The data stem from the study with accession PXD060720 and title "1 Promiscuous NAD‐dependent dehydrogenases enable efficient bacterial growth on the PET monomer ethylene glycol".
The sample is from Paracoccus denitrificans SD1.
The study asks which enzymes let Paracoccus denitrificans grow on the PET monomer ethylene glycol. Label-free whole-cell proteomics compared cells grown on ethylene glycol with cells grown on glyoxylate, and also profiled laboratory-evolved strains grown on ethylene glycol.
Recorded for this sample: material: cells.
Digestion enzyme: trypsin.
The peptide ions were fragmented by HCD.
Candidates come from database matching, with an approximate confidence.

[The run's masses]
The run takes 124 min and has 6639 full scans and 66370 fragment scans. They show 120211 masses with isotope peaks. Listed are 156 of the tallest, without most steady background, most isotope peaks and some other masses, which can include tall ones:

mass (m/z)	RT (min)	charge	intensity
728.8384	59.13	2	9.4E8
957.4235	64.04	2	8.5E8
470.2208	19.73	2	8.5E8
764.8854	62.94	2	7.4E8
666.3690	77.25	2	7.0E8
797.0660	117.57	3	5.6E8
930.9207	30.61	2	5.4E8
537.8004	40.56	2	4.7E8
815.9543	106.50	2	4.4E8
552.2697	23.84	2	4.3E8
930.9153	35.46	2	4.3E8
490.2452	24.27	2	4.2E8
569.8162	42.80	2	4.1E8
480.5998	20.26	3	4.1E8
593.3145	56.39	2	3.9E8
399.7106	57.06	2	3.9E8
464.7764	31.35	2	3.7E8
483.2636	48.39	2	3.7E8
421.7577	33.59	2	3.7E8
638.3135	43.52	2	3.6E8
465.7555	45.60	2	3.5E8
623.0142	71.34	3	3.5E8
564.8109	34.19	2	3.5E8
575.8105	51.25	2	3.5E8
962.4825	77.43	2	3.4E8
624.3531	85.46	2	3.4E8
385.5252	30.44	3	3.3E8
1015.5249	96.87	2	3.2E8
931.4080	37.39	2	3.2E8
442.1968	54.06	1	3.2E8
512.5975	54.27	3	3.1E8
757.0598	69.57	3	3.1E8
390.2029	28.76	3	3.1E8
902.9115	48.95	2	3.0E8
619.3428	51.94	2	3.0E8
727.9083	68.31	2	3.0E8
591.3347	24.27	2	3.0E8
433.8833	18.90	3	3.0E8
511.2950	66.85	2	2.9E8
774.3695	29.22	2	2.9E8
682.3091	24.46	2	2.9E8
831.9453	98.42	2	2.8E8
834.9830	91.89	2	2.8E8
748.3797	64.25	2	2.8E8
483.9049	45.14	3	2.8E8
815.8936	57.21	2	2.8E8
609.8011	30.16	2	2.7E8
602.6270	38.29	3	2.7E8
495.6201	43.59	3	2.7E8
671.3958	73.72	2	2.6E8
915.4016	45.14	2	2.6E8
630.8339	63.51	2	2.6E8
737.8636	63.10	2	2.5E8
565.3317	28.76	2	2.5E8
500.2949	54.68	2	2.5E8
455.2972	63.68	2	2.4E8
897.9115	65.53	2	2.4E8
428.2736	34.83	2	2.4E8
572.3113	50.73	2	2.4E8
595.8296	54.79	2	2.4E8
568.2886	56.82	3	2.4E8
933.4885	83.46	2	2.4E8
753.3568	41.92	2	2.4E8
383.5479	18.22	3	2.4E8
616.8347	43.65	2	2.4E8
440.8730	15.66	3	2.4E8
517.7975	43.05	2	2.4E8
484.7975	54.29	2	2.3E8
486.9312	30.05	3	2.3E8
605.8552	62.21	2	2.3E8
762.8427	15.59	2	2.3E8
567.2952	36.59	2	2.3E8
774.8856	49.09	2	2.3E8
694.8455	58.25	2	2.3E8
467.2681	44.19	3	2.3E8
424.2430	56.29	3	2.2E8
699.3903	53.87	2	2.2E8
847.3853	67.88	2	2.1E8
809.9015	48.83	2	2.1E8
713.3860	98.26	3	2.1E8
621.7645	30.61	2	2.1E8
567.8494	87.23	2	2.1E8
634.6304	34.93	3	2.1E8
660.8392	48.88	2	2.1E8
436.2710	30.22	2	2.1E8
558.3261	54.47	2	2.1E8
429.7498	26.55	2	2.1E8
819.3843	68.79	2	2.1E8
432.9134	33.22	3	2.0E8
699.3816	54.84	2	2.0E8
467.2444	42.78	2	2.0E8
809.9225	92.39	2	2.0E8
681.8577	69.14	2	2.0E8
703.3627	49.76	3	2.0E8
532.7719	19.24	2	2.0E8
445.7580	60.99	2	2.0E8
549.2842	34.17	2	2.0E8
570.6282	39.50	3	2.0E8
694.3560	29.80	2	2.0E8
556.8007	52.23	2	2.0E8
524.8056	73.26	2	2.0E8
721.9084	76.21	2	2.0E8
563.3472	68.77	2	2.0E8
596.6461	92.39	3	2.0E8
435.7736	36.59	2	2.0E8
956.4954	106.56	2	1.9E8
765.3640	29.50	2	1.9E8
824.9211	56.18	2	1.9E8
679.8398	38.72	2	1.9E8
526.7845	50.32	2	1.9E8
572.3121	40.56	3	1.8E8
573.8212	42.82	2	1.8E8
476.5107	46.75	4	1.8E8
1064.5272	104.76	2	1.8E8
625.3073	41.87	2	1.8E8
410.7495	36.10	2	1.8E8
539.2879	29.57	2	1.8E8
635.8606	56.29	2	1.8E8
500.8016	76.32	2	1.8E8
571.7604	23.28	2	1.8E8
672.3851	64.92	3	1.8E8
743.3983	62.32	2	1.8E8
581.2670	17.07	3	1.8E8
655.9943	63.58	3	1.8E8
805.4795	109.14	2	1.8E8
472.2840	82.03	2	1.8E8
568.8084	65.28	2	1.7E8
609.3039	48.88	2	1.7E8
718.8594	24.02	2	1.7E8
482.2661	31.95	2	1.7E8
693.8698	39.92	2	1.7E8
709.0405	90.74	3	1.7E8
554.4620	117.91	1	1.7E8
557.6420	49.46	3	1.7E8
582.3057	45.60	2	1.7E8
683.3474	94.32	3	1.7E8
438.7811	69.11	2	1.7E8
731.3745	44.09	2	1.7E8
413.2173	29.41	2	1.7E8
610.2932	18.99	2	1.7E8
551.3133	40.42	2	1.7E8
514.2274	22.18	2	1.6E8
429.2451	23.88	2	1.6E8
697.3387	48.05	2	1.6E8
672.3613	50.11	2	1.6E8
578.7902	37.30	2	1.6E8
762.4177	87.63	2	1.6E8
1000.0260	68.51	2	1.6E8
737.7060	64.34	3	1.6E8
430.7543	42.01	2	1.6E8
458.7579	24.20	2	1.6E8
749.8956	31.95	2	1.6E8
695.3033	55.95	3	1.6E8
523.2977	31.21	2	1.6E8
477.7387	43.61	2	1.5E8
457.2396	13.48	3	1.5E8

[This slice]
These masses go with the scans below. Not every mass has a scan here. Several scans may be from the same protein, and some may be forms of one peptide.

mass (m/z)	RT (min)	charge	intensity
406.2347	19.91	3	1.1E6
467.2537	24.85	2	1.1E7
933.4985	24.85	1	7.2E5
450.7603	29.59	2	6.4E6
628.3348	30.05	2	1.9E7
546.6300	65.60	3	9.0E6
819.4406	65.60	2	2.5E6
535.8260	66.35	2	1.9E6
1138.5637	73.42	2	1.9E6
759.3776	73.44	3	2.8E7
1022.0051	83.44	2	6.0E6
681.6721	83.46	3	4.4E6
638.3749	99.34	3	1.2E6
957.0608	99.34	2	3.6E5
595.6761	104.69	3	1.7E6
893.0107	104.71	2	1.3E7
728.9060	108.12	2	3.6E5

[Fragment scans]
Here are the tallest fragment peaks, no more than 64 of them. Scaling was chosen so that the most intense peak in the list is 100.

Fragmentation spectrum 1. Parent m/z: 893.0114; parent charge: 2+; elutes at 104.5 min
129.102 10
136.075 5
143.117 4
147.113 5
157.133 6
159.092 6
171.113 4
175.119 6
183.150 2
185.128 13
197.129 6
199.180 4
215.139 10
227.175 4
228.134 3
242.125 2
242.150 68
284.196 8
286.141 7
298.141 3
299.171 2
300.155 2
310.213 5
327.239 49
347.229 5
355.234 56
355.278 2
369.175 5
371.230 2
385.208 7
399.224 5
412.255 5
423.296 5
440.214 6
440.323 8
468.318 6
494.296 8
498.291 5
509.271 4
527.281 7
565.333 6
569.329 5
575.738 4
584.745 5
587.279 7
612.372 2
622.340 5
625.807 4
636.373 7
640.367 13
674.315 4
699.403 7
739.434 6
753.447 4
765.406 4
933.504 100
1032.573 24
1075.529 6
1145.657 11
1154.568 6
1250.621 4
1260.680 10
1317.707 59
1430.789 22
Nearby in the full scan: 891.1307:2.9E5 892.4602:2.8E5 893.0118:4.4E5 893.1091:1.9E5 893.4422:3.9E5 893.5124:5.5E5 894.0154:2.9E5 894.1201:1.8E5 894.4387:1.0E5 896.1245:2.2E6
Fragment assignments: 147.11 is y(1) +K | 347.23 is y(3) +SL | 494.30 is y(4) +F | 565.33 is y(5) +A | 636.37 is y(6) +A | 933.50 is y(9) +PAE | 1032.57 is y(10) +V | 1145.66 is y(11) +L | 1260.68 is y(12) +D | 1317.71 is y(13) +G | 1430.79 is y(14) +I | 185.13 is b(2) +IA | 242.15 is b(3) +G | 355.23 is b(4) +L | 468.32 is b(5) +I | 640.37 is b(7) +GD | 753.45 is b(8) +L | 129.10 is y(1)-H2O | 157.13 is a(2) | 327.24 is a(4) | 440.32 is a(5) | 612.37 is a(7) | 143.12 is internal GL-CO | 171.11 is internal GL | 197.13 is internal VP | 199.18 is internal LI-CO | 227.18 is internal LI | 284.20 is internal GLI | 286.14 is internal IGD | 298.14 is internal PAE | 310.21 is internal LVP | 369.18 is internal PAEA | 385.21 is internal GDLV | 399.22 is internal LIGD | 440.21 is internal PAEAA | 587.28 is internal PAEAAF
Candidate: IAGLIGDLVPAEAAFSLK
Probability correct: 0.99
Protein: NADH-quinone oxidoreductase chain 3 (nqo3, P29915)

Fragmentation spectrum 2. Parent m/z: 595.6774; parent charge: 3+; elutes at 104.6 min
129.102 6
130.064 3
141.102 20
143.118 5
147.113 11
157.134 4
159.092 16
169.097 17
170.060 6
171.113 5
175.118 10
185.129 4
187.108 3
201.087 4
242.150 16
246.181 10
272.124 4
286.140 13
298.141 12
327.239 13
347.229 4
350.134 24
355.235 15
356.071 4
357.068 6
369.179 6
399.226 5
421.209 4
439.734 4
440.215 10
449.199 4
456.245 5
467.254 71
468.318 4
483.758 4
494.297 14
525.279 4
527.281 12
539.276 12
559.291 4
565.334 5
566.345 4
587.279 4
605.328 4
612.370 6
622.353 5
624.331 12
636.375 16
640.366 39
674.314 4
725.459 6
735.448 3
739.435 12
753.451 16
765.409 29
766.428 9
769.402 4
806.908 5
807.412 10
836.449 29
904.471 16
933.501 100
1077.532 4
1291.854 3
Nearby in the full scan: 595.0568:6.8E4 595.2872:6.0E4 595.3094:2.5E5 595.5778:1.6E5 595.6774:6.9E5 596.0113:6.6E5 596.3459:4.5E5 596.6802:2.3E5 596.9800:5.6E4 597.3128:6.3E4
Same neutral mass as scan 1, in a different charge state and at about the same time. Recurring here: that scan's b(7), b(8), y(1), y(3), y(4), y(5), y(6) and y(9).
Fragment assignments: 147.11 is y(1) +K | 347.23 is y(3) +SL | 494.30 is y(4) +F | 565.33 is y(5) +A | 636.38 is y(6) +A | 765.41 is y(7) +E | 836.45 is y(8) +A | 933.50 is y(9) +P | 467.25 is y(9)++ | 185.13 is b(2) +IA | 242.15 is b(3) +G | 355.24 is b(4) +L | 468.32 is b(5) +I | 640.37 is b(7) +GD | 753.45 is b(8) +L | 129.10 is y(1)-H2O | 622.35 is b(7)-H2O | 157.13 is a(2) | 327.24 is a(4) | 612.37 is a(7) | 725.46 is a(8) | 141.10 is internal PA-CO | 143.12 is internal GL-CO | 169.10 is internal PA | 171.11 is internal GL | 201.09 is internal AE | 272.12 is internal AEA | 286.14 is internal IGD | 298.14 is internal PAE | 369.18 is internal PAEA | 399.23 is internal LIGD | 440.22 is internal PAEAA | 587.28 is internal PAEAAF
Candidate: IAGLIGDLVPAEAAFSLK
Probability correct: 0.99
Protein: NADH-quinone oxidoreductase chain 3 (nqo3, P29915)

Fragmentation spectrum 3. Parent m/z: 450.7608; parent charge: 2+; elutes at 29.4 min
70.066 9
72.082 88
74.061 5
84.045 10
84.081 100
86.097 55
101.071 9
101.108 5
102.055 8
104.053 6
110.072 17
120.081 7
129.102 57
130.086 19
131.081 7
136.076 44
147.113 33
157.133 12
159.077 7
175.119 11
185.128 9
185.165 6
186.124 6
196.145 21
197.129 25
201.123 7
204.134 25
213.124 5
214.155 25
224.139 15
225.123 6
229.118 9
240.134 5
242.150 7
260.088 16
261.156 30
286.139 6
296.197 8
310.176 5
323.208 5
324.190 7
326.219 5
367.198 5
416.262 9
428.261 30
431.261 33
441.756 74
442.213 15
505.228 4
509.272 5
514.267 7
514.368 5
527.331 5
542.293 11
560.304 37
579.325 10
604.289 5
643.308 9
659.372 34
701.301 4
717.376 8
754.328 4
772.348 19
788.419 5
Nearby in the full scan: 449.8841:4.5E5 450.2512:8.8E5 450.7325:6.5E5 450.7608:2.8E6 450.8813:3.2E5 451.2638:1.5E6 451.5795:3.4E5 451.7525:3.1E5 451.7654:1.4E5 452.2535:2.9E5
Fragment assignments: 147.11 is y(1) +K | 204.13 is y(2) +G | 261.16 is y(3) +G | 431.26 is y(5) +GL | 560.30 is y(6) +E | 659.37 is y(7) +V | 242.15 is b(2) +QL | 129.10 is y(1)-H2O | 130.09 is y(1)-NH3 | 186.12 is y(2)-H2O | 542.29 is y(6)-H2O | 224.14 is b(2)-H2O | 225.12 is b(2)-NH3 | 323.21 is b(3)-H2O | 324.19 is b(3)-NH3 | 509.27 is b(5)-H2O | 101.07 is a(1) | 214.16 is a(2) | 441.76 is precursor-H2O++ | 201.12 is internal VE-CO | 229.12 is internal VE | 286.14 is internal VEG | 72.08 is imm. V | 84.05 is imm. E-H2O | 84.08 is imm. K-NH3 | 86.10 is imm. L/I | 101.11 is imm. K | 102.06 is imm. E
Candidate: QLVEGLGGK
Probability correct: 0.99
Protein: NADH-quinone oxidoreductase chain 3 (nqo3, P29915)

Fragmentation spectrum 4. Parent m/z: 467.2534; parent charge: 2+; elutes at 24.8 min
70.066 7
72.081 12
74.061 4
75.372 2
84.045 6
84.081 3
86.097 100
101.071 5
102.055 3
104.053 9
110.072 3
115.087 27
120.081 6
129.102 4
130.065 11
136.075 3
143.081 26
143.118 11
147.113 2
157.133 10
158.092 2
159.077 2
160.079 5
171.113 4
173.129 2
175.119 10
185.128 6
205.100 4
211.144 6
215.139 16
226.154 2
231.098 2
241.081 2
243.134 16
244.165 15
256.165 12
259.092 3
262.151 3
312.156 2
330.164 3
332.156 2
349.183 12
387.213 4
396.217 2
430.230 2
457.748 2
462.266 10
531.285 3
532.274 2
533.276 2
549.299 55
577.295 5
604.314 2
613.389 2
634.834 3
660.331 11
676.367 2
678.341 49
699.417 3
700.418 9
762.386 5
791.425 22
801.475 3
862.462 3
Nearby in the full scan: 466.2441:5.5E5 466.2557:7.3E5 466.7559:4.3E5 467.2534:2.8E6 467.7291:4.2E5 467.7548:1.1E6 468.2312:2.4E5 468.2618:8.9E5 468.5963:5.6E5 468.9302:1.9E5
Fragment assignments: 175.12 is y(1) +R | 262.15 is y(2) +S | 349.18 is y(3) +S | 462.27 is y(4) +L | 549.30 is y(5) +S | 678.34 is y(6) +E | 791.43 is y(7) +L | 396.22 is y(7)++ | 862.46 is y(8) +A | 143.08 is b(2) +AA | 256.17 is b(3) +L | 158.09 is y(1)-NH3 | 332.16 is y(3)-NH3 | 531.29 is y(5)-H2O | 532.27 is y(5)-NH3 | 660.33 is y(6)-H2O | 387.21 is y(7)-H2O++ | 115.09 is a(2) | 157.13 is internal AL-CO | 185.13 is internal AL | 215.14 is internal LE-CO | 243.13 is internal LE | 312.16 is internal LES-H2O | 330.16 is internal LES | 84.05 is imm. E-H2O | 86.10 is imm. L/I | 102.06 is imm. E
Candidate: AALESLSSR
Probability correct: 0.99
Protein: NADH-quinone oxidoreductase chain 3 (nqo3, P29915)

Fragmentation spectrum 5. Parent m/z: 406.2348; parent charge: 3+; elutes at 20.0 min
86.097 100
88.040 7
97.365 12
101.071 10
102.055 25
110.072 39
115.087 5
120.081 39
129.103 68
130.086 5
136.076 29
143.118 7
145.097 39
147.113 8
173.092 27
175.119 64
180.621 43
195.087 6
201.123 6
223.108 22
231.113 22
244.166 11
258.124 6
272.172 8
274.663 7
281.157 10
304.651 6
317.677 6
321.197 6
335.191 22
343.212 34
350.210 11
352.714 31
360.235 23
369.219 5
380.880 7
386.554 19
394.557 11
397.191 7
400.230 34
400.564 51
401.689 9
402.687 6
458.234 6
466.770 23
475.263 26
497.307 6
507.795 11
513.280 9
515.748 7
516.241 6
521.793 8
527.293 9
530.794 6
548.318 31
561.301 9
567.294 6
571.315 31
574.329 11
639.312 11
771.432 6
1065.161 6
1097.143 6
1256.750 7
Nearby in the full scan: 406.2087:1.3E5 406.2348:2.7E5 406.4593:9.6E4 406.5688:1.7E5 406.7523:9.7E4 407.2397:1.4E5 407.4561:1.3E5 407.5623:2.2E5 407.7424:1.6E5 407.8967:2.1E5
Fragment assignments: 175.12 is y(1) +R | 548.32 is y(4) +PYI | 274.66 is y(4)++ | 352.71 is y(5)++ +R | 466.77 is y(7)++ +LD | 513.28 is b(4) | 335.19 is b(5)++ +R | 521.79 is b(8)++ +PYI | 101.07 is a(1) | 400.23 is precursor-H2O+++ | 400.56 is precursor-NH3+++ | 86.10 is imm. L/I | 88.04 is imm. D | 136.08 is imm. Y
Candidate: QRLDRPYIR
Probability correct: 0.95
Protein: NADH-quinone oxidoreductase chain 3 (nqo3, P29915)

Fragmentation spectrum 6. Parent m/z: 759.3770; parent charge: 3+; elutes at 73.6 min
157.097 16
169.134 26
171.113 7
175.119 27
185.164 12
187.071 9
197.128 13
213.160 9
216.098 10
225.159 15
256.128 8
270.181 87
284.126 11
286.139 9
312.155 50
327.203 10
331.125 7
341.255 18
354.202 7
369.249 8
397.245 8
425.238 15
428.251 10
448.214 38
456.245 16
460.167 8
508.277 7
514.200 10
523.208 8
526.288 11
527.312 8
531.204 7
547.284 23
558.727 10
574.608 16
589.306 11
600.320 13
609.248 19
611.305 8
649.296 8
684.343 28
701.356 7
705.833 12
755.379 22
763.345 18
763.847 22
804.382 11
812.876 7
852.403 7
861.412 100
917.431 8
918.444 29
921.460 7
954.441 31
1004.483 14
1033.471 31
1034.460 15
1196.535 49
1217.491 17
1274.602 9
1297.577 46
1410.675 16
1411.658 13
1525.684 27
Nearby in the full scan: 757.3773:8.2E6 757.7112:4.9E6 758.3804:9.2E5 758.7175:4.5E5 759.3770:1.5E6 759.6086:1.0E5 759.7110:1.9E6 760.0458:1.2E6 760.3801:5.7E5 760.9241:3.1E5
Fragment assignments: 175.12 is y(1) +R | 448.21 is y(4) +GTD | 547.28 is y(5) +V | 684.34 is y(6) +H | 755.38 is y(7) +A | 918.44 is y(8) +Y | 1033.47 is y(9) +D | 1196.54 is y(10) +Y | 1297.58 is y(11) +T | 649.30 is y(11)++ | 1410.68 is y(12) +L | 705.83 is y(12)++ | 1525.68 is y(13) +D | 763.35 is y(13)++ | 812.88 is y(14)++ +V | 861.41 is y(15)++ +P | 954.44 is y(17)++ +GE | 157.10 is b(2) +VG | 270.18 is b(3) +L | 369.25 is b(4) +V | 216.10 is y(4)-NH3++ | 852.40 is y(15)-H2O++ | 341.26 is a(4) | 169.13 is internal PV-CO | 171.11 is internal GL | 185.16 is internal LV-CO | 187.07 is internal GE | 197.13 is internal PV | 213.16 is internal LV | 284.13 is internal GEP | 286.14 is internal VGE | 312.16 is internal PVD | 327.20 is internal GLVG | 425.24 is internal PVDL | 526.29 is internal PVDLT | 763.85 is y(13)++ 13C
Candidate: VGLVGEPVDLTYDYAHVGTDR
Probability correct: 0.99
Protein: NADH-quinone oxidoreductase chain 3 (nqo3, P29915)

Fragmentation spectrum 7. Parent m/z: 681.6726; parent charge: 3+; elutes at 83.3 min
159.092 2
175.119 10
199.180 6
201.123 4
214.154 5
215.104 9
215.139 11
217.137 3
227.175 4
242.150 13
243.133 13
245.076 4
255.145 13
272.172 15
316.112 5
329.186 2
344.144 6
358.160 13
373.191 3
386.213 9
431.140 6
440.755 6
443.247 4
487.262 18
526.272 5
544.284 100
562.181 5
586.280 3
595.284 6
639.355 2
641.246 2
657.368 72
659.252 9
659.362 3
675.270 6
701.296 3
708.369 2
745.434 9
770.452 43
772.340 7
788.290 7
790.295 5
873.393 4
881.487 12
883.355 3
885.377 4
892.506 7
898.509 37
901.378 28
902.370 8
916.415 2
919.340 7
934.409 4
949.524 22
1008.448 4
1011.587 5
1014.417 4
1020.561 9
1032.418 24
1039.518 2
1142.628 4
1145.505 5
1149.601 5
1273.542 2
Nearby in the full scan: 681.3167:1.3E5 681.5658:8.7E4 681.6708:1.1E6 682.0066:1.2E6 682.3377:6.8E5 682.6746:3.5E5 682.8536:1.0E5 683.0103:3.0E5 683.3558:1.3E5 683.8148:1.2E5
Fragment assignments: 175.12 is y(1) +R | 272.17 is y(2) +P | 386.21 is y(3) +N | 487.26 is y(4) +T | 544.28 is y(5) +G | 657.37 is y(6) +I | 329.19 is y(6)++ | 770.45 is y(7) +L | 898.51 is y(8) +Q | 1011.59 is y(9) +I | 1142.63 is y(10) +M | 243.13 is b(2) +IE | 358.16 is b(3) +D | 701.30 is b(6) +IDD | 772.34 is b(7) +A | 901.38 is b(8) +E | 1032.42 is b(9) +M | 1145.51 is b(10) +I | 255.15 is y(2)-NH3 | 526.27 is y(5)-H2O | 639.36 is y(6)-H2O | 881.49 is y(8)-NH3 | 440.76 is y(8)-H2O++ | 1014.42 is b(9)-H2O | 215.14 is a(2) | 199.18 is internal LI-CO | 214.15 is internal IQ-CO | 227.18 is internal LI | 242.15 is internal IQ | 245.08 is internal ED | 316.11 is internal DAE | 373.19 is internal MIQ | 431.14 is internal DDAE
Candidate: IEDIDDAEMIQLIGTNPR
Probability correct: 0.99
Protein: NADH-quinone oxidoreductase chain 3 (nqo3, P29915)
Probable second peptide in the scan: VDEAGFSAIWLR, charge 2, m/z 682.35; its peaks: 215.10 is b(2) | 344.14 is b(3) | 745.43 is y(6) | 892.51 is y(7) | 949.52 is y(8) | 1020.56 is y(9) | 1149.60 is y(10)

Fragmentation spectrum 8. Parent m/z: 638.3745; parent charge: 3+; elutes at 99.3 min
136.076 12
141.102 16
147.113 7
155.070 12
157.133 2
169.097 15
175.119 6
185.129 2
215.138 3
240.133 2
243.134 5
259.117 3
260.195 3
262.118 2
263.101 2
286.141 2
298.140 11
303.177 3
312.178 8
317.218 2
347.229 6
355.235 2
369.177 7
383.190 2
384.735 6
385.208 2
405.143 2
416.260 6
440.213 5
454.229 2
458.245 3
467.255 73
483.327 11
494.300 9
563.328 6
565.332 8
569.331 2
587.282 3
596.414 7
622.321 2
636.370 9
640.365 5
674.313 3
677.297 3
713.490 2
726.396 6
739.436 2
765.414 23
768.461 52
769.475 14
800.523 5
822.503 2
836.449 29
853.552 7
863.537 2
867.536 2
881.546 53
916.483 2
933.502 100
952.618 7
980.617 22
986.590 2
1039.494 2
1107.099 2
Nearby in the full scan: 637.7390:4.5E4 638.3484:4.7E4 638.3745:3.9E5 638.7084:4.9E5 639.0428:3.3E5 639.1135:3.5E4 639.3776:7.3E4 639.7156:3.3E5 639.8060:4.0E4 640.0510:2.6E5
Compared with scan 2, the neutral mass is about 128.09 Da heavier. Shared peaks include scan 2's y(3), y(4), y(5), y(6), y(7), y(8), y(9) and y(9)++. Shifted by that mass: scan 2's b(4) to 483.33 (b(5) here), b(5) to 596.41 (b(6) here), b(7) to 768.46 (b(8) here), b(8) to 881.55 (b(9) here).
Fragment assignments: 147.11 is y(1) +K | 260.20 is y(2) +L | 347.23 is y(3) +S | 494.30 is y(4) +F | 565.33 is y(5) +A | 636.37 is y(6) +A | 765.41 is y(7) +E | 836.45 is y(8) +A | 933.50 is y(9) +P | 467.26 is y(9)++ | 483.33 is b(5) | 596.41 is b(6) +I | 768.46 is b(8) +GD | 384.74 is b(8)++ | 881.55 is b(9) +L | 980.62 is b(10) +V | 916.48 is y(9)-NH3 | 458.25 is y(9)-H2O++ | 863.54 is b(9)-H2O | 853.55 is a(9) | 952.62 is a(10) | 141.10 is internal PA-CO | 157.13 is internal IA-CO | 169.10 is internal PA | 185.13 is internal IA | 286.14 is internal IGD | 298.14 is internal PAE | 355.24 is internal IAGL | 369.18 is internal PAEA | 385.21 is internal GDLV | 440.21 is internal PAEAA | 587.28 is internal PAEAAF
Candidate: KIAGLIGDLVPAEAAFSLK
Probability correct: 0.99
Protein: NADH-quinone oxidoreductase chain 3 (nqo3, P29915)

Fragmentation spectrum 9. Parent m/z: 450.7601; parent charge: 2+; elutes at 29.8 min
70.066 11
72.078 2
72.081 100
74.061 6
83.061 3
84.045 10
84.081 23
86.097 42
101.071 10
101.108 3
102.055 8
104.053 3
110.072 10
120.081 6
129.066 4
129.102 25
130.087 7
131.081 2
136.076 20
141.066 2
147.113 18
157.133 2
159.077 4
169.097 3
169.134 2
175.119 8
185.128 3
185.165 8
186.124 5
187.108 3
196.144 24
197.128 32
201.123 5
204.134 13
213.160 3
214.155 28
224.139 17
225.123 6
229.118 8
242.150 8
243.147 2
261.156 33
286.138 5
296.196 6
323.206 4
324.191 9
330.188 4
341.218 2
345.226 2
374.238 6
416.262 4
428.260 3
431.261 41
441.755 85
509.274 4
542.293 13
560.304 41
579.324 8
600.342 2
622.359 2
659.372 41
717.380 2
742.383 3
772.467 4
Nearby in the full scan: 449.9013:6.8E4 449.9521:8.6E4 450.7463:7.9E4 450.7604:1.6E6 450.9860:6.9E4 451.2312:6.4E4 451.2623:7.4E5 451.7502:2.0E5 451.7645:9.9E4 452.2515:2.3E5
The same precursor as scan 3 and at about the same time. Recurring here: scan 3's b(2), y(1), y(2), y(3), y(5), y(6) and y(7).
Fragment assignments: 147.11 is y(1) +K | 204.13 is y(2) +G | 261.16 is y(3) +G | 374.24 is y(4) +L | 431.26 is y(5) +G | 560.30 is y(6) +E | 659.37 is y(7) +V | 330.19 is y(7)++ | 242.15 is b(2) +QL | 341.22 is b(3) +V | 129.10 is y(1)-H2O | 130.09 is y(1)-NH3 | 186.12 is y(2)-H2O | 187.11 is y(2)-NH3 | 243.15 is y(3)-H2O | 542.29 is y(6)-H2O | 224.14 is b(2)-H2O | 225.12 is b(2)-NH3 | 323.21 is b(3)-H2O | 324.19 is b(3)-NH3 | 509.27 is b(5)-H2O | 622.36 is b(6)-H2O | 101.07 is a(1) | 214.16 is a(2) | 441.76 is precursor-H2O++ | 185.17 is internal LV-CO | 201.12 is internal VE-CO | 213.16 is internal LV | 229.12 is internal VE | 286.14 is internal VEG | 72.08 is imm. V | 84.05 is imm. E-H2O | 84.08 is imm. K-NH3 | 86.10 is imm. L/I | 101.11 is imm. K | 102.06 is imm. E
Candidate: QLVEGLGGK
Probability correct: 0.99
Protein: NADH-quinone oxidoreductase chain 3 (nqo3, P29915)

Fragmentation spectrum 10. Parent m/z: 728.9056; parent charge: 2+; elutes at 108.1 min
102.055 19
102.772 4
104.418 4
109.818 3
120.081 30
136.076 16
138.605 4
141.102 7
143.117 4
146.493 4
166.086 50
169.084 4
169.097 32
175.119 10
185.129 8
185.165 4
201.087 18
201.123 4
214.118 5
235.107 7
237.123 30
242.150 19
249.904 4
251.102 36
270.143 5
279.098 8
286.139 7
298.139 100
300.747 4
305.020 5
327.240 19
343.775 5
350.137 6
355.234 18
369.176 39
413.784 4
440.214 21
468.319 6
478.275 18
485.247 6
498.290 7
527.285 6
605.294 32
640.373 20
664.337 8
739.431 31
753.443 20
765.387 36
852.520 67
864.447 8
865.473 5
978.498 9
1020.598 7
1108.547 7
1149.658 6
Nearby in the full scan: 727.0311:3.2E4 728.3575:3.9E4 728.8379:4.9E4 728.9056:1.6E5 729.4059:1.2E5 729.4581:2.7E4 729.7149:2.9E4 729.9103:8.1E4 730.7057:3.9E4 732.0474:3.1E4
Relative to scan 1, this peptide measures about 328.21 Da lighter. Recurring here: that scan's b(2), b(3), b(4), b(5) and b(7). Shifted by that mass: that scan's y(4) to 166.09 (y(1) here), y(5) to 237.12 (y(2) here), y(9) to 605.29 (y(6) here).
Fragment assignments: 166.09 is y(1) +F | 237.12 is y(2) +A | 605.29 is y(6) | 185.13 is b(2) +IA | 242.15 is b(3) +G | 355.23 is b(4) +L | 468.32 is b(5) +I | 640.37 is b(7) +GD | 852.52 is b(9) +LV | 1149.66 is b(12) +PAE | 327.24 is a(4) | 286.14 is internal IGD | 298.14 is internal PAE | 369.18 is internal PAEA | 440.21 is internal PAEAA | 102.06 is imm. E | 120.08 is imm. F
Candidate: IAGLIGDLVPAEAAF
Probability correct: 0.99
Protein: NADH-quinone oxidoreductase chain 3 (nqo3, P29915)

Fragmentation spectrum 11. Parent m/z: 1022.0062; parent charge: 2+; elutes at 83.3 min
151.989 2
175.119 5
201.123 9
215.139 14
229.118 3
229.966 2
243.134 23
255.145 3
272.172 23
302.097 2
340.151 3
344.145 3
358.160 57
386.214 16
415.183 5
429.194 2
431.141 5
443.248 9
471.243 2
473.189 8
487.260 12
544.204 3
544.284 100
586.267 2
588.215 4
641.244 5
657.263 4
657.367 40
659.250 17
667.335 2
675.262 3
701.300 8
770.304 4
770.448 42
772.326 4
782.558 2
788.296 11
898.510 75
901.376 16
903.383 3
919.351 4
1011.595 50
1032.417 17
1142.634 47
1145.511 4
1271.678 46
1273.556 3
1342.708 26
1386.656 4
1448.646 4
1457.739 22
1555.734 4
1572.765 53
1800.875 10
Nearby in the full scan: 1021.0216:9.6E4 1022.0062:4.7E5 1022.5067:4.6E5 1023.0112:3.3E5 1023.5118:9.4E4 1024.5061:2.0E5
Same neutral mass as scan 7, in a different charge state and at about the same time. The peaks in common include scan 7's y(3), y(4), y(5), y(6), y(7), y(8), y(9) and y(10).
Fragment assignments: 175.12 is y(1) +R | 272.17 is y(2) +P | 386.21 is y(3) +N | 487.26 is y(4) +T | 544.28 is y(5) +G | 657.37 is y(6) +I | 770.45 is y(7) +L | 898.51 is y(8) +Q | 1011.60 is y(9) +I | 1142.63 is y(10) +M | 1271.68 is y(11) +E | 1342.71 is y(12) +A | 1457.74 is y(13) +D | 1572.77 is y(14) +D | 1800.88 is y(16) +DI | 243.13 is b(2) +IE | 358.16 is b(3) +D | 471.24 is b(4) +I | 586.27 is b(5) +D | 701.30 is b(6) +D | 772.33 is b(7) +A | 901.38 is b(8) +E | 1032.42 is b(9) +M | 1145.51 is b(10) +I | 1273.56 is b(11) +Q | 1386.66 is b(12) +L | 255.15 is y(2)-NH3 | 1555.73 is y(14)-NH3 | 340.15 is b(3)-H2O | 215.14 is a(2) | 443.25 is a(4) | 201.12 is internal DI-CO | 229.12 is internal DI | 302.10 is internal DDA | 344.15 is internal DID | 415.18 is internal IDDA | 431.14 is internal DDAE | 473.19 is internal EDID
Candidate: IEDIDDAEMIQLIGTNPR
Probability correct: 0.99
Protein: NADH-quinone oxidoreductase chain 3 (nqo3, P29915)

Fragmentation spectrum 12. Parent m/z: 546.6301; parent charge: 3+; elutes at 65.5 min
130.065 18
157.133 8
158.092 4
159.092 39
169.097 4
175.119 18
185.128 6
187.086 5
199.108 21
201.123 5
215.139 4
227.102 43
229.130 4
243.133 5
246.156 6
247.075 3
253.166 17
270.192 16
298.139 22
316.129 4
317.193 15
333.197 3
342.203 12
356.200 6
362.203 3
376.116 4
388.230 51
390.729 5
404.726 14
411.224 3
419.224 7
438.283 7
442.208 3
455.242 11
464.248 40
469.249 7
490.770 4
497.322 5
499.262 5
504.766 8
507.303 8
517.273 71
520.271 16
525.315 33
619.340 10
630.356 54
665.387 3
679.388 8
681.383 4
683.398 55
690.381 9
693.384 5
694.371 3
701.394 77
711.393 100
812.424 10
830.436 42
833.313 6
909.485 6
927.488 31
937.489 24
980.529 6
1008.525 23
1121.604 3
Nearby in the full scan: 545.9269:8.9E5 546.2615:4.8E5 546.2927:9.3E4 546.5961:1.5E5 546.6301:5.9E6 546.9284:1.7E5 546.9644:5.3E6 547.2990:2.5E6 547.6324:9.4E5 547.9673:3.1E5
Fragment assignments: 175.12 is y(1) +R | 246.16 is y(2) +A | 317.19 is y(3) +A | 388.23 is y(4) +A | 517.27 is y(5) +E | 630.36 is y(6) +L | 701.39 is y(7) +A | 830.44 is y(8) +E | 927.49 is y(9) +P | 464.25 is y(9)++ | 270.19 is b(2) +LR | 438.28 is b(4) +PA | 525.32 is b(5) +S | 711.39 is b(6) +W | 356.20 is b(6)++ | 404.73 is b(7)++ +P | 937.49 is b(8) +E | 469.25 is b(8)++ | 1008.53 is b(9) +A | 504.77 is b(9)++ | 1121.60 is b(10) +L | 158.09 is y(1)-NH3 | 229.13 is y(2)-NH3 | 499.26 is y(5)-H2O | 812.42 is y(8)-H2O | 909.49 is y(9)-H2O | 455.24 is y(9)-H2O++ | 253.17 is b(2)-NH3 | 507.30 is b(5)-H2O | 693.38 is b(6)-H2O | 694.37 is b(6)-NH3 | 497.32 is a(5) | 683.40 is a(6) | 980.53 is a(9) | 157.13 is internal AL-CO | 169.10 is internal PA | 185.13 is internal AL | 199.11 is internal PE-CO | 215.14 is internal LE-CO | 227.10 is internal PE | 243.13 is internal LE | 298.14 is internal PEA | 411.22 is internal PEAL | 442.21 is internal PASW | 159.09 is imm. W
Candidate: LRPASWPEALEAAAR
Probability correct: 0.99
Protein: NADH-quinone oxidoreductase chain 3 (nqo3, P29915)
Probable second peptide in the scan: MDEWGVDIAVTGSQK, charge 3, m/z 545.93; its peaks: 247.08 is b(2) | 362.20 is y(3) | 376.12 is b(3) | 419.22 is y(4) | 520.27 is y(5) | 619.34 is y(6) | 690.38 is y(7) | 833.31 is b(7)

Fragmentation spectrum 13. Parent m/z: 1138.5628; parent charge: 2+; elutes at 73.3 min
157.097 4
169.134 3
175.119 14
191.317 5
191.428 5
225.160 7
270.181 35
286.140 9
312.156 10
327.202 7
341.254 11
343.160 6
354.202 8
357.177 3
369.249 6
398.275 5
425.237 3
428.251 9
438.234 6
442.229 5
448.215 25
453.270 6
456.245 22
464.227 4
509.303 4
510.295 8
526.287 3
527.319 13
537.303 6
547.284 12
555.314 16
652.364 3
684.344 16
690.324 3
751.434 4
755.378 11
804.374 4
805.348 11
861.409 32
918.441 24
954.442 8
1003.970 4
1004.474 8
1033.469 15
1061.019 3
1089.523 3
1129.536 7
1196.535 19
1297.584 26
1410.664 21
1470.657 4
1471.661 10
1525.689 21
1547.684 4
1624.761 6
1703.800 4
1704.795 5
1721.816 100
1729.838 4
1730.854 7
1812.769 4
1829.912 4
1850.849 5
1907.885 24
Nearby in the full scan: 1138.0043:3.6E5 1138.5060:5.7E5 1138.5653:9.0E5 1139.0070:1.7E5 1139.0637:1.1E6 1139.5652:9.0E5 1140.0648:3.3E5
Same neutral mass as scan 6, at another charge and at about the same time. Recurring here: scan 6's y(8), y(9), y(10), y(11), y(12), y(13), y(15)++ and y(17)++.
Fragment assignments: 175.12 is y(1) +R | 448.22 is y(4) +GTD | 547.28 is y(5) +V | 684.34 is y(6) +H | 755.38 is y(7) +A | 918.44 is y(8) +Y | 1033.47 is y(9) +D | 1196.54 is y(10) +Y | 1297.58 is y(11) +T | 1410.66 is y(12) +L | 1525.69 is y(13) +D | 1624.76 is y(14) +V | 1721.82 is y(15) +P | 861.41 is y(15)++ | 1850.85 is y(16) +E | 1907.89 is y(17) +G | 954.44 is y(17)++ | 1003.97 is y(18)++ +V | 157.10 is b(2) +VG | 270.18 is b(3) +L | 369.25 is b(4) +V | 555.31 is b(6) +GE | 652.36 is b(7) +P | 751.43 is b(8) +V | 1729.84 is b(16) | 804.37 is y(14)-NH3++ | 1703.80 is y(15)-H2O | 1704.80 is y(15)-NH3 | 537.30 is b(6)-H2O | 341.25 is a(4) | 527.32 is a(6) | 286.14 is internal VGE | 312.16 is internal PVD | 327.20 is internal GLVG | 425.24 is internal PVDL | 526.29 is internal PVDLT | 1004.47 is y(18)++ 13C | 1730.85 is b(16) 13C
Candidate: VGLVGEPVDLTYDYAHVGTDR
Probability correct: 0.99
Protein: NADH-quinone oxidoreductase chain 3 (nqo3, P29915)

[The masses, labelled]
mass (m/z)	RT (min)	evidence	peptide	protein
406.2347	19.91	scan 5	QRLDRPYIR	nqo3
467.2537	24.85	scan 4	AALESLSSR	nqo3
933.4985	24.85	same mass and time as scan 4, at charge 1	AALESLSSR	nqo3
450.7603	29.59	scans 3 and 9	QLVEGLGGK	nqo3
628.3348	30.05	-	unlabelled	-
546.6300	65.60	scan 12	LRPASWPEALEAAAR	nqo3
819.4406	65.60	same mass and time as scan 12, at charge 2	LRPASWPEALEAAAR	nqo3
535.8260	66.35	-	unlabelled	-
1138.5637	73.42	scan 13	VGLVGEPVDLTYDYAHVGTDR	nqo3
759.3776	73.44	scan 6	VGLVGEPVDLTYDYAHVGTDR	nqo3
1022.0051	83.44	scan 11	IEDIDDAEMIQLIGTNPR	nqo3
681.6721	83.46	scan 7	IEDIDDAEMIQLIGTNPR	nqo3
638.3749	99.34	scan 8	KIAGLIGDLVPAEAAFSLK	nqo3
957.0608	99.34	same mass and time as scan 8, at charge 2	KIAGLIGDLVPAEAAFSLK	nqo3
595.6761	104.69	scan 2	IAGLIGDLVPAEAAFSLK	nqo3
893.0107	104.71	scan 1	IAGLIGDLVPAEAAFSLK	nqo3
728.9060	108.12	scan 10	IAGLIGDLVPAEAAF	nqo3

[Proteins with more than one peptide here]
- Scans 1, 2, 3, 4, 5, 6, 7, 8, 9, 10, 11, 12 and 13: 9 peptides of NADH-quinone oxidoreductase chain 3 (nqo3, P29915). These scans cover residues 282-290, 295-309, 315-342, 366-383 and 403-432 of its 673 residues.